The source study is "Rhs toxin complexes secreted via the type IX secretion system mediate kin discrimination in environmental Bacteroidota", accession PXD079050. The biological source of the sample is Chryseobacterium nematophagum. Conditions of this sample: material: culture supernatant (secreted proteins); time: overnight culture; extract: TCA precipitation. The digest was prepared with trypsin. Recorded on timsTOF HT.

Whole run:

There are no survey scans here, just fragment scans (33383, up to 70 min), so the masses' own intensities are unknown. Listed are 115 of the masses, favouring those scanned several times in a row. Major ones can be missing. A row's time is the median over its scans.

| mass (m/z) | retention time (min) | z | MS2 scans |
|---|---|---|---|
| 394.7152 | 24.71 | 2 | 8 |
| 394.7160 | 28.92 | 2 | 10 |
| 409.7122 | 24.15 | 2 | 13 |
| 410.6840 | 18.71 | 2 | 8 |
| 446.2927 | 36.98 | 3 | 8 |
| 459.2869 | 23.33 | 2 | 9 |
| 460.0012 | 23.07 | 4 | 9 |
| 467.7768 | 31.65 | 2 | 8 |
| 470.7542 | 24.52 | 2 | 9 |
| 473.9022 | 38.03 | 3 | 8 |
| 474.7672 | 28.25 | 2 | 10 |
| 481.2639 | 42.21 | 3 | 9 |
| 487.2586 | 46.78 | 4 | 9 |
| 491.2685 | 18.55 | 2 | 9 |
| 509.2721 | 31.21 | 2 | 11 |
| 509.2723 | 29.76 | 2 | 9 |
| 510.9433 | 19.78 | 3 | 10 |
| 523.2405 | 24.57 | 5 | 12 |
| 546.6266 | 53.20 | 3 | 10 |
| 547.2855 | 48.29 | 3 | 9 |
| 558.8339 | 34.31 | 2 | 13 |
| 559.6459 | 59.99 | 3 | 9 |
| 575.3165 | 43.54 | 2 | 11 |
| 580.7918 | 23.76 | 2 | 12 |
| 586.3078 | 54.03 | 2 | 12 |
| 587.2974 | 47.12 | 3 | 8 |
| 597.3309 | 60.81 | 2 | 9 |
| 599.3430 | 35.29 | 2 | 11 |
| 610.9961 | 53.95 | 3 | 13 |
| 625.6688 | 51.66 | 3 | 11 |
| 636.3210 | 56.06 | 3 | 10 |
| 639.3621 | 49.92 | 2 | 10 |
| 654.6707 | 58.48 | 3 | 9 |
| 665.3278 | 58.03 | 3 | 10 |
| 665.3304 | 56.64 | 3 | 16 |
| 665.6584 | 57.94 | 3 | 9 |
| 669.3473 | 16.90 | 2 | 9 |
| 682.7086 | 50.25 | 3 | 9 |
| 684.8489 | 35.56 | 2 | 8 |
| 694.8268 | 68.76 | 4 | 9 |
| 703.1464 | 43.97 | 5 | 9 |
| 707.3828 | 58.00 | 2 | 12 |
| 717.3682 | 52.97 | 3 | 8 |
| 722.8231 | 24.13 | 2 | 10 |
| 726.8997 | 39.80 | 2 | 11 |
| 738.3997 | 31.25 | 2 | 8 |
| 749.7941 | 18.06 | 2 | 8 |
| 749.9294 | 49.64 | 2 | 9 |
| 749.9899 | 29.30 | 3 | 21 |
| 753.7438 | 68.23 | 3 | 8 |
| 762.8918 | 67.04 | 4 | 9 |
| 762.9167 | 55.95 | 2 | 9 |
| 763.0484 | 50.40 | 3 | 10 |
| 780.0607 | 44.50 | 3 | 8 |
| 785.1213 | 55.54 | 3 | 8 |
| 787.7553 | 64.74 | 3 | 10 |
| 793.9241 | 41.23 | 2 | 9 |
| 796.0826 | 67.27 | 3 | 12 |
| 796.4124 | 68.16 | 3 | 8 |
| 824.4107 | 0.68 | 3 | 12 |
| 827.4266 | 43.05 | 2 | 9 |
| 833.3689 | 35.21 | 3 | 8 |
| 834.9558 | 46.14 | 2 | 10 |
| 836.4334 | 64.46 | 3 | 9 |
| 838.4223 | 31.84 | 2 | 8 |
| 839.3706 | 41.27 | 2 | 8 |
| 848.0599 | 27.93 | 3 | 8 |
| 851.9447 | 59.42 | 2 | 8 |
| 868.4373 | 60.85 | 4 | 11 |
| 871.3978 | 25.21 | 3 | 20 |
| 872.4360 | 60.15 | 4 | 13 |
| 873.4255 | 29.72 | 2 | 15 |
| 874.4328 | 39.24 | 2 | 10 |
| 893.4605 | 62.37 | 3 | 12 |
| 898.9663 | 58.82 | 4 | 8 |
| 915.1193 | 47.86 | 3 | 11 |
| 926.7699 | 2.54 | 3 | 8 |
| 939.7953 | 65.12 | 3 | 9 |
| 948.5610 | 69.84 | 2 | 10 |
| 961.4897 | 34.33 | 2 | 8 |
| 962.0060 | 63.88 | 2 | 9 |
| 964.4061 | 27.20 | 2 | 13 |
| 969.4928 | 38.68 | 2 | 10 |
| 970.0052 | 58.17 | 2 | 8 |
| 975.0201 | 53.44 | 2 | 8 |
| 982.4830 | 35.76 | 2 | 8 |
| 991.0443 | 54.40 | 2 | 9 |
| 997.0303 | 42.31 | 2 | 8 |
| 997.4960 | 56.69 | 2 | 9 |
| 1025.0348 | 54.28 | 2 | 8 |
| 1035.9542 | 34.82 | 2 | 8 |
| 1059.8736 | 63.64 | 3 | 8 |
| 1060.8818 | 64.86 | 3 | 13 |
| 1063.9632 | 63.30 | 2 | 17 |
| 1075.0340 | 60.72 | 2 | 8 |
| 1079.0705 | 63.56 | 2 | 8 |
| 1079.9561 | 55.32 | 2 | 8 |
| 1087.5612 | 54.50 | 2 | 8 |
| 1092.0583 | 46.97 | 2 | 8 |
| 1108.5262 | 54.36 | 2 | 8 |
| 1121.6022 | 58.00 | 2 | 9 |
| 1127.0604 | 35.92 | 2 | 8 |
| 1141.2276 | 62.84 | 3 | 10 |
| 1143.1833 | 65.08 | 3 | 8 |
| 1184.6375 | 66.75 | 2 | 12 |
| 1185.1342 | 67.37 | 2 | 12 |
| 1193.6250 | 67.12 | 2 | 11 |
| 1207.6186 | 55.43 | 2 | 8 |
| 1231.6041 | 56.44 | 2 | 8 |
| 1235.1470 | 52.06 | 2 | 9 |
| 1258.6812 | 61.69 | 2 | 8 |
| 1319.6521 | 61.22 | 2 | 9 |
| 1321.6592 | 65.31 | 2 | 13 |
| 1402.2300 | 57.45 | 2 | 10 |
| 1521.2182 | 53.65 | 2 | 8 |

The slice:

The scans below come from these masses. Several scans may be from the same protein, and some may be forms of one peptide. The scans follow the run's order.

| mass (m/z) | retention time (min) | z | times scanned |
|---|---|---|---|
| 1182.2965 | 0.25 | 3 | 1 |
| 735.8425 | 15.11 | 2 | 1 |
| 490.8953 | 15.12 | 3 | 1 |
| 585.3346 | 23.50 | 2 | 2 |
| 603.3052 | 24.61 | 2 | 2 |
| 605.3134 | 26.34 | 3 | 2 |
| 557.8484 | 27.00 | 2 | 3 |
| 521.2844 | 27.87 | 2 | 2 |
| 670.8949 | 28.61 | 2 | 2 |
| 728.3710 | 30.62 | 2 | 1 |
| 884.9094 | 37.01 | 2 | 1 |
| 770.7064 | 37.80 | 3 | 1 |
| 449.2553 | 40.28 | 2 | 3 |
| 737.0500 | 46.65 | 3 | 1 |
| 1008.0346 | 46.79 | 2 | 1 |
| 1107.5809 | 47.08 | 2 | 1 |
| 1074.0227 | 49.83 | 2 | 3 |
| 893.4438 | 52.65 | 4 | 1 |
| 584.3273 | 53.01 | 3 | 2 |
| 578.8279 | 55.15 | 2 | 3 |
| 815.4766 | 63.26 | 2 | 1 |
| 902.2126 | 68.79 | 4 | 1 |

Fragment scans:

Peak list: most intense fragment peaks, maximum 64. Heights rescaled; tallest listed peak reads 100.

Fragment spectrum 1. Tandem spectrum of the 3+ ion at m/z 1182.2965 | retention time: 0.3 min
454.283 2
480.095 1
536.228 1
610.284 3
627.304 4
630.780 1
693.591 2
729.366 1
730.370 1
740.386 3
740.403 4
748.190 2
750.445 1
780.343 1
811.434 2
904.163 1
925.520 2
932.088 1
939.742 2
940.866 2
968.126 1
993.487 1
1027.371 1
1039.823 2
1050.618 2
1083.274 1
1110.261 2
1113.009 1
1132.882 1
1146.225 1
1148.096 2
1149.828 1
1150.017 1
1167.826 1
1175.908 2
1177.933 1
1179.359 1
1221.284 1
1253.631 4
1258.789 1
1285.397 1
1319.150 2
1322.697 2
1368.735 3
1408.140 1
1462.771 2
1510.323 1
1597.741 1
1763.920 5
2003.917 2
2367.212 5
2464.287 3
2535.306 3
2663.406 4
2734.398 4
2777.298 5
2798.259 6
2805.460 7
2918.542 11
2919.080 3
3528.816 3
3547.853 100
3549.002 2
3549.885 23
Suggested sequence: IGENNVIAAQAGIAGSTTIGDWNQIGGQVGVVGHIK (fairly confident)
Identified fragments: 454.283 y4+; 1050.618 y11+; 1763.920 y17+; 2464.287 y25+; 2535.306 y26+ +A; 2663.406 y27+ +Q; 2734.398 y28+ +A; 2805.460 y29+ +A; 2918.542 y30+ +I; 627.304 b6+; 740.386 b7+ +I; 811.434 b8+ +A; 1322.697 b14+; 610.284 b6-NH3+; 993.487 b10-NH3+

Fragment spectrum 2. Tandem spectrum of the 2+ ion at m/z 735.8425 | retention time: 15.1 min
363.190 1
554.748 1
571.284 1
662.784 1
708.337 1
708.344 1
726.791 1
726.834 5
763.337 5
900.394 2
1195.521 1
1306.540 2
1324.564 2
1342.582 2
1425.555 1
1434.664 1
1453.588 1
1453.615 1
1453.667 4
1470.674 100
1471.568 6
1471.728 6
Suggested sequence: RGEFSADHHASEK (fairly confident)
Identified fragments: 363.190 y3+ +SEK; 571.284 y5+ +HA; 708.344 y6+ +H; 763.337 b7+; 900.394 b8+ +H; 554.748 b10++ +HA; 1195.521 b11+ +S; 1324.564 b12+ +E; 662.784 b12++; 1306.540 b12-H2O+; 726.834 precursor-H2O++; 1470.674 precursor+

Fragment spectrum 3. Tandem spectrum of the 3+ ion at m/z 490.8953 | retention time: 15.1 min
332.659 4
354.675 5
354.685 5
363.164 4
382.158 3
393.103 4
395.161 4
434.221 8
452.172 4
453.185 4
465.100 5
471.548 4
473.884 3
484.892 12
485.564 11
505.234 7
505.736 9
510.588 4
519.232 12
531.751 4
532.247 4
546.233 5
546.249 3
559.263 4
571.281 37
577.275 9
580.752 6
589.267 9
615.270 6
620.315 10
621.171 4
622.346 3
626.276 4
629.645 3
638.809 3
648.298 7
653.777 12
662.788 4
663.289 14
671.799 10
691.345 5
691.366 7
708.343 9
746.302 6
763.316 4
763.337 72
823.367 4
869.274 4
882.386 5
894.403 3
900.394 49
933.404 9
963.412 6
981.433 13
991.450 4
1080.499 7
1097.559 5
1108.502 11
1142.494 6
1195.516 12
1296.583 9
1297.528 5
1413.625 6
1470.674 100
The same neutral mass as scan 2, in a different charge state and at about the same time. Recurring here: scan 2's b7+, b8+, b11+, b12++, y5+ and y6+.
Suggested sequence: RGEFSADHHASEK (confident)
Identified fragments: 434.221 y4+; 571.281 y5+ +H; 708.343 y6+ +H; 354.675 y6++; 823.367 y7+ +D; 894.403 y8+ +A; 981.433 y9+ +S; 577.275 b5+; 648.298 b6+ +A; 763.337 b7+ +D; 900.394 b8+ +H; 519.232 b9++ +H; 1108.502 b10+ +A; 1195.516 b11+ +S; 662.788 b12++ +E; 963.412 y9-H2O+; 1296.583 y12-H2O+; 1297.528 y12-NH3+; 559.263 b5-H2O+; 746.302 b7-NH3+; 882.386 b8-H2O+; 546.233 b10-NH3++; 589.267 b11-H2O++; 653.777 b12-H2O++; 620.315 a6+; 1080.499 a10+; 484.892 precursor-H2O+++; 1470.674 precursor+

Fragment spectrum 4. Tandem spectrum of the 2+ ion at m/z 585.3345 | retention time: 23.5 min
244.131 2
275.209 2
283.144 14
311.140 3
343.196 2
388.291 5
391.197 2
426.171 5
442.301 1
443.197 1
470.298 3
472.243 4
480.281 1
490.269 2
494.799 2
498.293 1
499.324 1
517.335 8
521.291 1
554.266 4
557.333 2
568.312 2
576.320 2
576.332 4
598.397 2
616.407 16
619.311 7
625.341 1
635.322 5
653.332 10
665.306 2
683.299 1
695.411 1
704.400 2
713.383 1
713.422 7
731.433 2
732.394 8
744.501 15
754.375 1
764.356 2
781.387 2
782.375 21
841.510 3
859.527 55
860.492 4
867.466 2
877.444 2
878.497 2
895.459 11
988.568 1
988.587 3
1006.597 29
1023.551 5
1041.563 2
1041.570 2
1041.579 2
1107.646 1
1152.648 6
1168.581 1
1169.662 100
Suggested sequence: YFDKVEIKK (confident)
Identified fragments: 275.209 y2+ +KK; 388.291 y3+ +I; 517.335 y4+ +E; 616.407 y5+ +V; 744.501 y6+ +K; 859.527 y7+ +D; 1006.597 y8+ +F; 311.140 b2+ +YF; 426.171 b3+ +D; 554.266 b4+ +K; 653.332 b5+ +V; 782.375 b6+ +E; 895.459 b7+ +I; 1023.551 b8+ +K; 499.324 y4-H2O+; 598.397 y5-H2O+; 841.510 y7-H2O+; 988.587 y8-H2O+; 494.799 y8-H2O++; 635.322 b5-H2O+; 764.356 b6-H2O+; 877.444 b7-H2O+; 283.144 a2+; 625.341 a5+; 754.375 a6+; 867.466 a7+; 576.332 precursor-H2O++; 1169.662 precursor+; 244.131 int DK; 343.196 int DKV; 391.197 int FDK; 470.298 int KVEI; 472.243 int DKVE; 490.269 int FDKV

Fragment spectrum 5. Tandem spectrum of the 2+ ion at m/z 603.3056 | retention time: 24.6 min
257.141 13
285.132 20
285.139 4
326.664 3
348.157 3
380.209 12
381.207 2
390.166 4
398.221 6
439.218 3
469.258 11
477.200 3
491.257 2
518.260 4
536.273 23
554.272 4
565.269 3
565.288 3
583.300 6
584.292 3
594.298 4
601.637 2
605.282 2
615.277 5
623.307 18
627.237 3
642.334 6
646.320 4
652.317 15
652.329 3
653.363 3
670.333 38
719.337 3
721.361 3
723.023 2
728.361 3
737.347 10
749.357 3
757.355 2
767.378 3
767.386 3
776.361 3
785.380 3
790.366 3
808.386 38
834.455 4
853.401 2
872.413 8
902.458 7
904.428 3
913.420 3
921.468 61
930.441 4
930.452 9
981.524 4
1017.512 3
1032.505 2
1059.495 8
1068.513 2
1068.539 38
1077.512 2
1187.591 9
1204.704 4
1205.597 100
Suggested sequence: HFLANSPYEK (confident)
Identified fragments: 439.218 y3+ +YEK; 536.273 y4+ +P; 623.307 y5+ +S; 737.347 y6+ +N; 808.386 y7+ +A; 921.468 y8+ +L; 1068.539 y9+ +F; 285.132 b2+ +HF; 398.221 b3+ +L; 469.258 b4+ +A; 583.300 b5+ +N; 670.333 b6+ +S; 767.386 b7+ +P; 930.452 b8+ +Y; 1059.495 b9+ +E; 518.260 y4-H2O+; 719.337 y6-H2O+; 790.366 y7-H2O+; 380.209 b3-H2O+; 565.288 b5-H2O+; 652.317 b6-H2O+; 326.664 b6-H2O++; 913.420 b8-NH3+; 257.141 a2+; 642.334 a6+; 902.458 a8+; 594.298 precursor-H2O++; 1205.597 precursor+; 348.157 int SPY; 390.166 int PYE; 477.200 int SPYE

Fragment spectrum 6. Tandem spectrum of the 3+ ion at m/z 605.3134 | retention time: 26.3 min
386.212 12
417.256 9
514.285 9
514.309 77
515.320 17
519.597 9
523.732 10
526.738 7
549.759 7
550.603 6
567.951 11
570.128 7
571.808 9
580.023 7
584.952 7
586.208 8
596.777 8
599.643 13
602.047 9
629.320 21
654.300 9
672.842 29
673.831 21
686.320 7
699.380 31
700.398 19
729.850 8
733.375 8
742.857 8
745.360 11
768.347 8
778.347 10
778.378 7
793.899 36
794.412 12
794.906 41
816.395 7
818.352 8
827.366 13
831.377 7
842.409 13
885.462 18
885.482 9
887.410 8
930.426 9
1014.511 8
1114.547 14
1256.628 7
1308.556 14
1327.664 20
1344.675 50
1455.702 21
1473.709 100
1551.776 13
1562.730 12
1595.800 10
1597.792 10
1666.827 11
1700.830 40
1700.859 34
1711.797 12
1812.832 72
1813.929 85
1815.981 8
Suggested sequence: LNLESDKENAWPNRK (confident)
Identified fragments: 417.256 y3+ +NRK; 514.309 y4+ +P; 700.398 y5+ +W; 386.212 y6++ +A; 885.462 y7+ +N; 1014.511 y8+ +E; 571.808 y9++ +K; 629.320 y10++ +D; 1344.675 y11+ +S; 672.842 y11++; 1473.709 y12+ +E; 793.899 y13++ +L; 1700.830 y14+ +N; 1114.547 b10+; 1455.702 y12-H2O+; 842.409 y14-NH3++; 654.300 b6-H2O+; 599.643 precursor-NH3+++; 1813.929 precursor+

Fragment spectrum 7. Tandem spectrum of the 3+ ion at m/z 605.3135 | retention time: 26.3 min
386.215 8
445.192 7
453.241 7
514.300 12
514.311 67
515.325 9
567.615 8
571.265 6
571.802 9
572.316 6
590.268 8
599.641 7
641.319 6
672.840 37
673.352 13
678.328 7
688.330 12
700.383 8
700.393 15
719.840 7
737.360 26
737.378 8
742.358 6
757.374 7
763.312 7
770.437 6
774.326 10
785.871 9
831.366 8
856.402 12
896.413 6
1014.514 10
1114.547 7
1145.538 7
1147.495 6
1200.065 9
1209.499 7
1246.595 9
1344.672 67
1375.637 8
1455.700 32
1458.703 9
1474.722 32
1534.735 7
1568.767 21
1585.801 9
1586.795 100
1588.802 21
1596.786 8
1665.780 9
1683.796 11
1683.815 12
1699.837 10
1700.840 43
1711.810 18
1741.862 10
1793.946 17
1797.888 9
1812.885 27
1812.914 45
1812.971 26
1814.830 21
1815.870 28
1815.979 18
Same precursor as scan 6 and at about the same time. Shared peaks include scan 6's y4+, y5+, y6++, y8+, y9++, y11+, y11++ and y14+.
Suggested sequence: LNLESDKENAWPNRK (confident)
Identified fragments: 514.311 y4+; 700.393 y5+ +W; 386.215 y6++ +A; 1014.514 y8+ +EN; 571.802 y9++ +K; 1344.672 y11+ +SD; 672.840 y11++; 737.360 y12++ +E; 1586.795 y13+ +L; 1700.840 y14+ +N; 567.615 y14+++; 1114.547 b10+; 1455.700 y12-H2O+; 1683.815 y14-NH3+; 453.241 b4-NH3+; 599.641 precursor-NH3+++; 445.192 int LESD

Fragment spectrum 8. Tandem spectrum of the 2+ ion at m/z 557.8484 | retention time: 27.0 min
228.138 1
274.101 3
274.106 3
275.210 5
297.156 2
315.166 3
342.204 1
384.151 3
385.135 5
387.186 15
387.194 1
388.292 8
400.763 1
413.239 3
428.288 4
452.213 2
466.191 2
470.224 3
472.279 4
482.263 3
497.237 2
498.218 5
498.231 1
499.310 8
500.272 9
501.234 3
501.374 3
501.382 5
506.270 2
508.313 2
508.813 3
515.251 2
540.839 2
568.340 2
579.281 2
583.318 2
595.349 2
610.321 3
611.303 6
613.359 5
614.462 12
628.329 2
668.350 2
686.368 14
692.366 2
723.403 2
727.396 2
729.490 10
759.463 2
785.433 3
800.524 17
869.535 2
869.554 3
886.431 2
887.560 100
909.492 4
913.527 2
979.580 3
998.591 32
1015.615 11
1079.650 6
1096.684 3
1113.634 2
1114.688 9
Suggested sequence: VQSADLILKK (confident)
Identified fragments: 275.210 y2+ +KK; 388.292 y3+ +L; 501.374 y4+ +I; 614.462 y5+ +L; 729.490 y6+ +D; 800.524 y7+ +A; 400.763 y7++; 887.560 y8+ +S; 1015.615 y9+ +Q; 508.313 y9++; 228.138 b2+ +VQ; 315.166 b3+ +S; 501.234 b5+ +AD; 727.396 b7+ +LI; 869.554 y8-H2O+; 998.591 y9-NH3+; 499.310 y9-H2O++; 297.156 b3-H2O+; 1114.688 precursor+; 274.106 int SAD; 342.204 int DLI; 387.186 int SADL; 413.239 int ADLI

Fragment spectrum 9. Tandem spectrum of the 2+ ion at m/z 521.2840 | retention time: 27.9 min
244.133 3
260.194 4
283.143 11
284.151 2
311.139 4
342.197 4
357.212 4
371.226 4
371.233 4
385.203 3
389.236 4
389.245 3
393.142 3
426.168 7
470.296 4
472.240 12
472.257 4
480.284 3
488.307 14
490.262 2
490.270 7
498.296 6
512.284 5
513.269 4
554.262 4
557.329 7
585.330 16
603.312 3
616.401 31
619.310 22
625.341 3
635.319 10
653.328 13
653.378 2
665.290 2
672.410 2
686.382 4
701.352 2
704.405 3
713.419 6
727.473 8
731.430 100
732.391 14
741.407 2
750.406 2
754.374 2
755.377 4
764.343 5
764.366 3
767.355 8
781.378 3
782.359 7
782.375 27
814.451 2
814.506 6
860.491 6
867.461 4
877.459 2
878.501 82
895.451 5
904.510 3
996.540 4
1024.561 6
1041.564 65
Relative to scan 4, this peptide measures about 128.10 Da lighter. The peaks in common include that scan's b2+, b3+, b4+, b5+, b6+ and b7+. Moved by the same mass: scan 4's y3+ to 260.194 (y2+ here), y4+ to 389.236 (y3+ here), y5+ to 488.307 (y4+ here), y6+ to 616.401 (y5+ here), y7+ to 731.430 (y6+ here).
Suggested sequence: YFDKVEIK (confident)
Identified fragments: 260.194 y2+ +IK; 389.236 y3+ +E; 488.307 y4+ +V; 616.401 y5+ +K; 731.430 y6+ +D; 878.501 y7+ +F; 311.139 b2+ +YF; 426.168 b3+ +D; 554.262 b4+ +K; 653.328 b5+ +V; 782.375 b6+ +E; 895.451 b7+ +I; 371.226 y3-H2O+; 470.296 y4-H2O+; 713.419 y6-H2O+; 357.212 y6-H2O++; 860.491 y7-H2O+; 635.319 b5-H2O+; 764.366 b6-H2O+; 877.459 b7-H2O+; 283.143 a2+; 754.374 a6+; 867.461 a7+; 512.284 precursor-H2O++; 1041.564 precursor+; 472.240 int DKVE

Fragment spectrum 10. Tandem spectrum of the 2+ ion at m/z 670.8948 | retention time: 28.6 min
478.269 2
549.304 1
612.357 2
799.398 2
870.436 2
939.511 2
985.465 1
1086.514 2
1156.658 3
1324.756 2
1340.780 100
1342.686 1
Suggested sequence: AITVNNVIANRR (tentative)
Identified fragments: 1156.658 y10+; 612.357 y5-NH3+; 939.511 y8-NH3+; 1340.780 precursor+
Apparently also in the isolation window: AIATDASYAPAYK/2 at m/z 671.34, with 478.269 y4+; 549.304 y5+; 799.398 y7+; 870.436 y8+; 985.465 y9+; 1086.514 y10+

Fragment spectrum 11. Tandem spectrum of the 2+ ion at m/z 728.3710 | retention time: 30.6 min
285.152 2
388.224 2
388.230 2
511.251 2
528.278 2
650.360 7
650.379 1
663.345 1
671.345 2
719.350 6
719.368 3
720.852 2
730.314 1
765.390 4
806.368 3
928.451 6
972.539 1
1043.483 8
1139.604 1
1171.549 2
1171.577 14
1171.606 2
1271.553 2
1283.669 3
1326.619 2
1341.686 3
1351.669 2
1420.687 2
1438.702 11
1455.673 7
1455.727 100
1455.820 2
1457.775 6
Suggested sequence: NGLKDYDYVGVGR (confident)
Identified fragments: 388.230 y4+; 650.360 y6+ +YV; 765.390 y7+ +D; 928.451 y8+ +Y; 1043.483 y9+ +D; 1171.577 y10+ +K; 1341.686 y12+ +GL; 671.345 y12++; 285.152 b3+ +NGL; 528.278 b5+ +KD; 806.368 b7+ +YD; 511.251 b5-NH3+; 719.368 precursor-H2O++; 1455.727 precursor+

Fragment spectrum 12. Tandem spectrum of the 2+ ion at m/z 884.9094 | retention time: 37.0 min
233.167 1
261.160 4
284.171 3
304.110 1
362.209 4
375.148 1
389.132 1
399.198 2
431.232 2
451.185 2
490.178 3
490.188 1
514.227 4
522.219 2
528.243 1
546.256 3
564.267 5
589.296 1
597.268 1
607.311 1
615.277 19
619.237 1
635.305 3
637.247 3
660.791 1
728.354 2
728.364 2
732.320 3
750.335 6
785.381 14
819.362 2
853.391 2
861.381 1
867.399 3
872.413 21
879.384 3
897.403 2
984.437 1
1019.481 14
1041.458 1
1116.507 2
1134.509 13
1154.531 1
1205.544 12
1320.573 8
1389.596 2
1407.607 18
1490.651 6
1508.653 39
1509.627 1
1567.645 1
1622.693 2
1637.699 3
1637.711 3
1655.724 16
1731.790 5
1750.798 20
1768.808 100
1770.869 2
Suggested sequence: no confident match

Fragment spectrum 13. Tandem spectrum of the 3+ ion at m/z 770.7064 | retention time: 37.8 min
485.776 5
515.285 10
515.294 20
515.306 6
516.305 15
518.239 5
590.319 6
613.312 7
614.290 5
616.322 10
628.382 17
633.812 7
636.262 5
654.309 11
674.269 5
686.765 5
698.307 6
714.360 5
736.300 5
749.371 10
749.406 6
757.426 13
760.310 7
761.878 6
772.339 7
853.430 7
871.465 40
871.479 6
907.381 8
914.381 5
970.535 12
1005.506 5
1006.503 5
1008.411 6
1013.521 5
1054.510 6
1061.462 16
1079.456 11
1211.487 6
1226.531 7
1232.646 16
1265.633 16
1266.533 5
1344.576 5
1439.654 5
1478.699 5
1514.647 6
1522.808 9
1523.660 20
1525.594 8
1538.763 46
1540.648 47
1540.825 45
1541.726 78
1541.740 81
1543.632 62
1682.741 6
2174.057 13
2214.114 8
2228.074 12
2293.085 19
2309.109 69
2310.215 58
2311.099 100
Suggested sequence: HYGPM[Oxidation]GTFTAFNVNEIPKDR (confident)
Identified fragments: 515.294 y4+; 628.382 y5+ +I; 757.426 y6+ +E; 871.465 y7+ +N; 970.535 y8+ +V; 485.776 y8++; 616.322 y10++ +FN; 1005.506 y18++; 760.310 b7+; 907.381 b8+ +F; 1008.411 b9+ +T; 1079.456 b10+ +A; 1226.531 b11+ +F; 1439.654 b13+ +NV; 1682.741 b15+ +NE; 1061.462 b10-H2O+; 749.371 precursor-CH4SO+++

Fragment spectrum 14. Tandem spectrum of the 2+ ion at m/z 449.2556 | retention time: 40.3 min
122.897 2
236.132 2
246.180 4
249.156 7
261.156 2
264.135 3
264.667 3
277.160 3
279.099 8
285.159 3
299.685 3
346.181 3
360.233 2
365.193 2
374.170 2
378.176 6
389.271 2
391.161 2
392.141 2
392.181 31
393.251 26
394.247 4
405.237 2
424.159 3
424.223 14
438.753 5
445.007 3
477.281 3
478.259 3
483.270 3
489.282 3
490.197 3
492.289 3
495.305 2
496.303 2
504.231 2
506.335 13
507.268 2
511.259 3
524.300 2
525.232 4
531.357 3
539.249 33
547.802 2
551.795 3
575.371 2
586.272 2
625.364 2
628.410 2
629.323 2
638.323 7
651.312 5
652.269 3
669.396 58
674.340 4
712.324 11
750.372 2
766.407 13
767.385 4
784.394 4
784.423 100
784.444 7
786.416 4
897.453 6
Suggested sequence: IDYIFVK (confident)
Identified fragments: 246.180 y2+ +VK; 393.251 y3+ +F; 506.335 y4+ +I; 669.396 y5+ +Y; 784.423 y6+ +D; 392.181 b3+ +IDY; 766.407 y6-H2O+; 767.385 y6-NH3+; 374.170 b3-H2O+; 279.099 int DY; 424.223 int YIF; 539.249 int DYIF

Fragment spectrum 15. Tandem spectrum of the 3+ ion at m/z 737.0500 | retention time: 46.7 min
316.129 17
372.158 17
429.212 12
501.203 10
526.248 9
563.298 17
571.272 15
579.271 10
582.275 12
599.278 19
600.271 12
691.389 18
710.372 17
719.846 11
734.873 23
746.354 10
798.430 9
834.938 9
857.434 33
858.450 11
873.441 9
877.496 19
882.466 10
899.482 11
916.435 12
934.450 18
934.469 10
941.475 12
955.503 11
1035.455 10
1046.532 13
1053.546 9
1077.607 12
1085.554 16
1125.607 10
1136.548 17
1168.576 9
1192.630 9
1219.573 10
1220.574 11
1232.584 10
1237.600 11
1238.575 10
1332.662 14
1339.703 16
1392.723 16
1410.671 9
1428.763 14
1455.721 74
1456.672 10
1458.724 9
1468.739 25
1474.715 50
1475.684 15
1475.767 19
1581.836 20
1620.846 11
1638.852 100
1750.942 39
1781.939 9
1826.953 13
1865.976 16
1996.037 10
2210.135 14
Suggested sequence: DVENLGLEFDTVSVKPGYAR (confident)
Identified fragments: 563.298 y5+; 691.389 y6+ +K; 877.496 y8+ +SV; 1077.607 y10+ +TV; 1192.630 y11+ +D; 1339.703 y12+ +F; 1468.739 y13+ +E; 734.873 y13++; 1581.836 y14+ +L; 1638.852 y15+ +G; 1865.976 y17+ +NL; 571.272 b5+; 1620.846 y15-H2O+

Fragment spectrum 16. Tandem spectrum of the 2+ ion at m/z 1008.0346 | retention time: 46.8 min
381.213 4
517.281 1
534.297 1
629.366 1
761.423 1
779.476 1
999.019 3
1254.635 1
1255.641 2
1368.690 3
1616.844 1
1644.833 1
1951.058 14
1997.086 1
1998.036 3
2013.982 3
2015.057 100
Suggested sequence: AVSIYLNPTKDAM[Oxidation]TIFSK (fairly confident)
Identified fragments: 381.213 y3+ +FSK; 1254.635 y11+; 1368.690 y12+ +N; 1644.833 y14+ +YL; 534.297 b5+; 761.423 b7+ +LN; 629.366 b6-H2O+; 1616.844 b15-H2O+; 999.019 precursor-H2O++; 2015.057 precursor+; 1255.641 y11+ isotope

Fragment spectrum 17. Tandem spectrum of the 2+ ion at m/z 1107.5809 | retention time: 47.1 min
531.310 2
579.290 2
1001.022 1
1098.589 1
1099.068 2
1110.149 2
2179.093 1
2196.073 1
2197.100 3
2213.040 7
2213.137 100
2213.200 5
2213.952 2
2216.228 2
Suggested sequence: no peptide assigned

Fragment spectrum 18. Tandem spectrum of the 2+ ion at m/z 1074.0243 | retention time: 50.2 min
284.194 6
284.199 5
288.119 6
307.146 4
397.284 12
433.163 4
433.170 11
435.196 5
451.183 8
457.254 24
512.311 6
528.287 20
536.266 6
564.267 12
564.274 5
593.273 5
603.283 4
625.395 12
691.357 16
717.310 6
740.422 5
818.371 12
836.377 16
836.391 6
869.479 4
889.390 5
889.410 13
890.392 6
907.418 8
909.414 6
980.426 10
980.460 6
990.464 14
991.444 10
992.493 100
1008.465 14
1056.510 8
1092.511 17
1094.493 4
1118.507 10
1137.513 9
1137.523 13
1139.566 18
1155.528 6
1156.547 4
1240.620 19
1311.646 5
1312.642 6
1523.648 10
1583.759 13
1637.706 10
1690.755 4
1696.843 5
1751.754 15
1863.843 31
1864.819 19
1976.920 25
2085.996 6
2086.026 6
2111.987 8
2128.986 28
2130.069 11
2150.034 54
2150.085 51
Suggested sequence: DATYLGNTATFPGFYAPQGR (confident)
Identified fragments: 457.254 y4+; 528.287 y5+ +A; 691.357 y6+ +Y; 992.493 y9+ +PGF; 1139.566 y10+ +F; 1240.620 y11+ +T; 1311.646 y12+ +A; 1583.759 y15+ +GNT; 1696.843 y16+ +L; 288.119 b3+ +DAT; 451.183 b4+ +Y; 564.267 b5+ +L; 836.377 b8+ +GNT; 907.418 b9+ +A; 1008.465 b10+ +T; 1155.528 b11+ +F; 1690.755 b16+; 433.170 b4-H2O+; 603.283 b6-H2O+; 717.310 b7-H2O+; 818.371 b8-H2O+; 889.410 b9-H2O+; 890.392 b9-NH3+; 990.464 b10-H2O+; 991.444 b10-NH3+; 1137.523 b11-H2O+; 1312.642 y12+ isotope

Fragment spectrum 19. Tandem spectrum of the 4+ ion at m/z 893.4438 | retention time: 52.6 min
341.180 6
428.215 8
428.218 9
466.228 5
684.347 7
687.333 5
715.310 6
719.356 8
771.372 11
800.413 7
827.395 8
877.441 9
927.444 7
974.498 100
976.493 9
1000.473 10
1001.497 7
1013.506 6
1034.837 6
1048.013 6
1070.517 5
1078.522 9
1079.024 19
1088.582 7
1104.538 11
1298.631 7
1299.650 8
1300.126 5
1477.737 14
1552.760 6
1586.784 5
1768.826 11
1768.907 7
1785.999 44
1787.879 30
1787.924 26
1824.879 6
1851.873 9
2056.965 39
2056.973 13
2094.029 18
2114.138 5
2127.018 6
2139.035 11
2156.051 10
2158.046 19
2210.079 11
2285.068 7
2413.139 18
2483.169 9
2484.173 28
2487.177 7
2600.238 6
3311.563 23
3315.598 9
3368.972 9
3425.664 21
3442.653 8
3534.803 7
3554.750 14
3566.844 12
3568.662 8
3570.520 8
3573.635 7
Suggested sequence: KQDVTDLLTYYHPDYFGVQEALPDQMKDIK (fairly confident)
Identified fragments: 877.441 y7+; 974.498 y8+ +P; 2094.029 y18+; 3442.653 y29+; 687.333 b6+; 800.413 b7+ +L; 1477.737 b12+; 1000.473 b16++; 2056.965 b17+ +G; 2156.051 b18+ +V; 1078.522 b18++; 719.356 b18+++; 2413.139 b20+ +QE; 2484.173 b21+ +A; 3311.563 b28+; 3425.664 y29-NH3+; 428.215 int VQEA; 715.310 int PDQMKD; 1079.024 b18++ isotope

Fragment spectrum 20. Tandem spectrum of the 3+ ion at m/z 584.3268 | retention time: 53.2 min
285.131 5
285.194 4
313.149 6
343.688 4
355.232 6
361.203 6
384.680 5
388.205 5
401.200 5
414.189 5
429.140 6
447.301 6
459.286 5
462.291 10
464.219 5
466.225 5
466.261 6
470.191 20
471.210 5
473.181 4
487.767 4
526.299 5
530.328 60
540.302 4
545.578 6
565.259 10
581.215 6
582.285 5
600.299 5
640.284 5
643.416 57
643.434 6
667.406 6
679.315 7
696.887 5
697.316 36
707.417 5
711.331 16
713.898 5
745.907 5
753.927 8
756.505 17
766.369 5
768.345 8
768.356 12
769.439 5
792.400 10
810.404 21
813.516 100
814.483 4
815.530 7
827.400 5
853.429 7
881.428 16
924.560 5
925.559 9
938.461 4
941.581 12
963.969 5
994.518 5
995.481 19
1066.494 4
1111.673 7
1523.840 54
Suggested sequence: unassigned

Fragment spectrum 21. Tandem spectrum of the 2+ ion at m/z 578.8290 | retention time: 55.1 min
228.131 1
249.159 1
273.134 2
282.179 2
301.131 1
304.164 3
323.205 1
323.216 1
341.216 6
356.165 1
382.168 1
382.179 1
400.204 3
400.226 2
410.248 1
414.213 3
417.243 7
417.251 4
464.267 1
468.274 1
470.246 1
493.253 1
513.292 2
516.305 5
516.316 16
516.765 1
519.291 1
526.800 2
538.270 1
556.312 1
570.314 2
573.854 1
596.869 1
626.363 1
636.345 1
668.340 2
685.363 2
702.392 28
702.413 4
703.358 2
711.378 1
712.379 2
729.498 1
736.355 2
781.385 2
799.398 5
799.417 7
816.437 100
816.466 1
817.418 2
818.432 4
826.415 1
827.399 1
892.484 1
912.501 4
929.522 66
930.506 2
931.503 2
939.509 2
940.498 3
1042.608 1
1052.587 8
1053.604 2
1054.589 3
Suggested sequence: NLINWVLER (confident)
Identified fragments: 304.164 y2+ +ER; 417.243 y3+ +L; 516.316 y4+ +V; 702.392 y5+ +W; 816.437 y6+ +N; 929.522 y7+ +I; 1042.608 y8+ +L; 228.131 b2+ +NL; 341.216 b3+ +I; 400.226 y3-NH3+; 685.363 y5-NH3+; 799.417 y6-NH3+; 400.204 y6-NH3++; 912.501 y7-NH3+; 513.292 y8-NH3++; 323.205 b3-H2O+; 570.314 precursor-NH3++; 273.134 int NW-CO; 301.131 int NW; 414.213 int INW

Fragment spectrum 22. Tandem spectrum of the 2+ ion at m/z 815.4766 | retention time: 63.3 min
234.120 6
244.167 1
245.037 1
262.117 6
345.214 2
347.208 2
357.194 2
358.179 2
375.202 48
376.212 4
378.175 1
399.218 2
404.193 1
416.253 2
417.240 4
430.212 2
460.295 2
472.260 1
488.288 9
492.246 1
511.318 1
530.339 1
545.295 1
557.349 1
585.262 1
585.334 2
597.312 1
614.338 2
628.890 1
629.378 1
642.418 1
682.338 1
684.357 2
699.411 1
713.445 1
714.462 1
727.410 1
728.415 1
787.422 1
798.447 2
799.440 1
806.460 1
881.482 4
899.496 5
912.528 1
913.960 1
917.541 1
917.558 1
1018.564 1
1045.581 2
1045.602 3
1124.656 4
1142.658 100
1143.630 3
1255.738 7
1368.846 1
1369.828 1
Suggested sequence: NFLIPQGFALLATPK (confident)
Identified fragments: 244.167 y2+ +PK; 345.214 y3+ +T; 416.253 y4+ +A; 642.418 y6+ +LL; 713.445 y7+ +A; 917.541 y9+ +GF; 1045.602 y10+ +Q; 1142.658 y11+ +P; 1255.738 y12+ +I; 1368.846 y13+ +L; 262.117 b2+ +NF; 375.202 b3+ +L; 488.288 b4+ +I; 585.334 b5+ +P; 399.218 y4-NH3+; 511.318 y5-H2O+; 1124.656 y11-H2O+; 357.194 b3-H2O+; 358.179 b3-NH3+; 234.120 a2+; 347.208 a3+; 460.295 a4+; 806.460 precursor-H2O++; 404.193 int QGFA

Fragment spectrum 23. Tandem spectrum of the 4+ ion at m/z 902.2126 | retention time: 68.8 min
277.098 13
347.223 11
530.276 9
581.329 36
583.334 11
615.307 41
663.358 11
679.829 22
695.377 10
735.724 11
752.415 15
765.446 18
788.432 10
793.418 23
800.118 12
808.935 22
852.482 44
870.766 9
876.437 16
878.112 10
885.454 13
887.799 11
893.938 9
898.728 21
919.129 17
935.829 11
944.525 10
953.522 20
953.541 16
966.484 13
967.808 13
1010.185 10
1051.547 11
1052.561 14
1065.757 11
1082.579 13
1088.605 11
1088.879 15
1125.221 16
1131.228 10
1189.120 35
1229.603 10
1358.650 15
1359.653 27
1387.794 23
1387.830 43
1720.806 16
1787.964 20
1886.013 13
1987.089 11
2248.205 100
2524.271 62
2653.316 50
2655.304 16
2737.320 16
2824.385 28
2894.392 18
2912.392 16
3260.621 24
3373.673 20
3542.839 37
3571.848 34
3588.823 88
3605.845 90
Suggested sequence: LKAIDDKFLETLNDLGVTNFEM[Oxidation]ETSAIYALSK (fairly confident)
Identified fragments: 347.223 y3+ +LSK; 581.329 y5+ +YA; 765.446 y7+ +AI; 852.482 y8+ +S; 953.522 y9+ +T; 1082.579 y10+ +E; 1229.603 y11+ +M[Oxidation]; 615.307 y11++; 1358.650 y12+ +E; 679.829 y12++; 1720.806 y15+ +TNF; 1387.794 b12+; 808.935 b14++ +ND; 1886.013 b17+ +LGV; 1987.089 b18+ +T; 2248.205 b20+ +NF; 1189.120 b21++ +E; 2524.271 b22+ +M[Oxidation]; 2653.316 b23+ +E; 2912.392 b26+ +TSA; 885.454 b16-NH3++; 2737.320 b24-NH3+; 2824.385 b25-NH3+; 2894.392 b26-H2O+; 3605.845 precursor+

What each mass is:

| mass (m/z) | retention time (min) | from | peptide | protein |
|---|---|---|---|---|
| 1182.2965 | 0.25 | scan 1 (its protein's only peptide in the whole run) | IGENNVIAAQAGIAGSTTIGDWNQIGGQVGVVGHIK | lpxD (rests on one peptide) |
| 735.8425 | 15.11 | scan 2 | RGEFSADHHASEK | Uridine phosphorylase (A0A3M7LD01) |
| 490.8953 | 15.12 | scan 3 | RGEFSADHHASEK | Uridine phosphorylase (A0A3M7LD01) |
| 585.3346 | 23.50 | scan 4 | YFDKVEIKK | Uridine phosphorylase (A0A3M7LD01) |
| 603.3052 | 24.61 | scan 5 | HFLANSPYEK | Uridine phosphorylase (A0A3M7LD01) |
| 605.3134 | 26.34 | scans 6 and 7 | LNLESDKENAWPNRK | Endonuclease/exonuclease/phosphatase family protein (A0A3M7LFZ3) |
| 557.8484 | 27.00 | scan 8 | VQSADLILKK | Endonuclease/exonuclease/phosphatase family protein (A0A3M7LFZ3) |
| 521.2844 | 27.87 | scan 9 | YFDKVEIK | Uridine phosphorylase (A0A3M7LD01) |
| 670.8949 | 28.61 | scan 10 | AITVNNVIANRR (uncertain) | Uridine phosphorylase (A0A3M7LD01), if the peptide is right |
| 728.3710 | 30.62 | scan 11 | NGLKDYDYVGVGR | Endonuclease/exonuclease/phosphatase family protein (A0A3M7LFZ3) |
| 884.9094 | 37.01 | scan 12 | unknown | - |
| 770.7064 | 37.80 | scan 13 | HYGPM[Oxidation]GTFTAFNVNEIPKDR | Endonuclease/exonuclease/phosphatase family protein (A0A3M7LFZ3) |
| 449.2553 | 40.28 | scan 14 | IDYIFVK | Endonuclease/exonuclease/phosphatase family protein (A0A3M7LFZ3) |
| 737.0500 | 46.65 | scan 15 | DVENLGLEFDTVSVKPGYAR | rplI |
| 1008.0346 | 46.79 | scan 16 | AVSIYLNPTKDAM[Oxidation]TIFSK | T9SS C-terminal target domain-containing protein (A0A3M7L9H3) |
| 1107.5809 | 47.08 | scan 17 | unknown | - |
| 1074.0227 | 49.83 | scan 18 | DATYLGNTATFPGFYAPQGR | Uridine phosphorylase (A0A3M7LD01) |
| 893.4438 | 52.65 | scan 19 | KQDVTDLLTYYHPDYFGVQEALPDQMKDIK | Endonuclease/exonuclease/phosphatase family protein (A0A3M7LFZ3) |
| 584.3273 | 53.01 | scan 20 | unknown | - |
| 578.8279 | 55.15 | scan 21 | NLINWVLER | Uridine phosphorylase (A0A3M7LD01) |
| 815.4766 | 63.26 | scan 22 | NFLIPQGFALLATPK | rplI |
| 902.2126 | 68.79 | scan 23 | LKAIDDKFLETLNDLGVTNFEM[Oxidation]ETSAIYALSK | Uridine phosphorylase (A0A3M7LD01) |

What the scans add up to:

- Scans 2, 3, 4, 5, 9, 18, 21 and 23: 7 peptides of Uridine phosphorylase (D1632_10010, A0A3M7LD01). These scans cover residues 47-55, 159-168, 188-207, 211-242 and 260-281 of its 284 residues. Scan 10 may belong here too.
- Scans 6, 7, 8, 11, 13, 14 and 19: 6 peptides of Endonuclease/exonuclease/phosphatase family protein (D1632_04485, A0A3M7LFZ3). These scans cover residues 30-86, 164-173 and 217-243 of its 275 residues.
- Scans 15 and 22: 2 peptides of Large ribosomal subunit protein bL9 (rplI, A0A3M7TH05). These scans cover residues 8-42 of its 167 residues.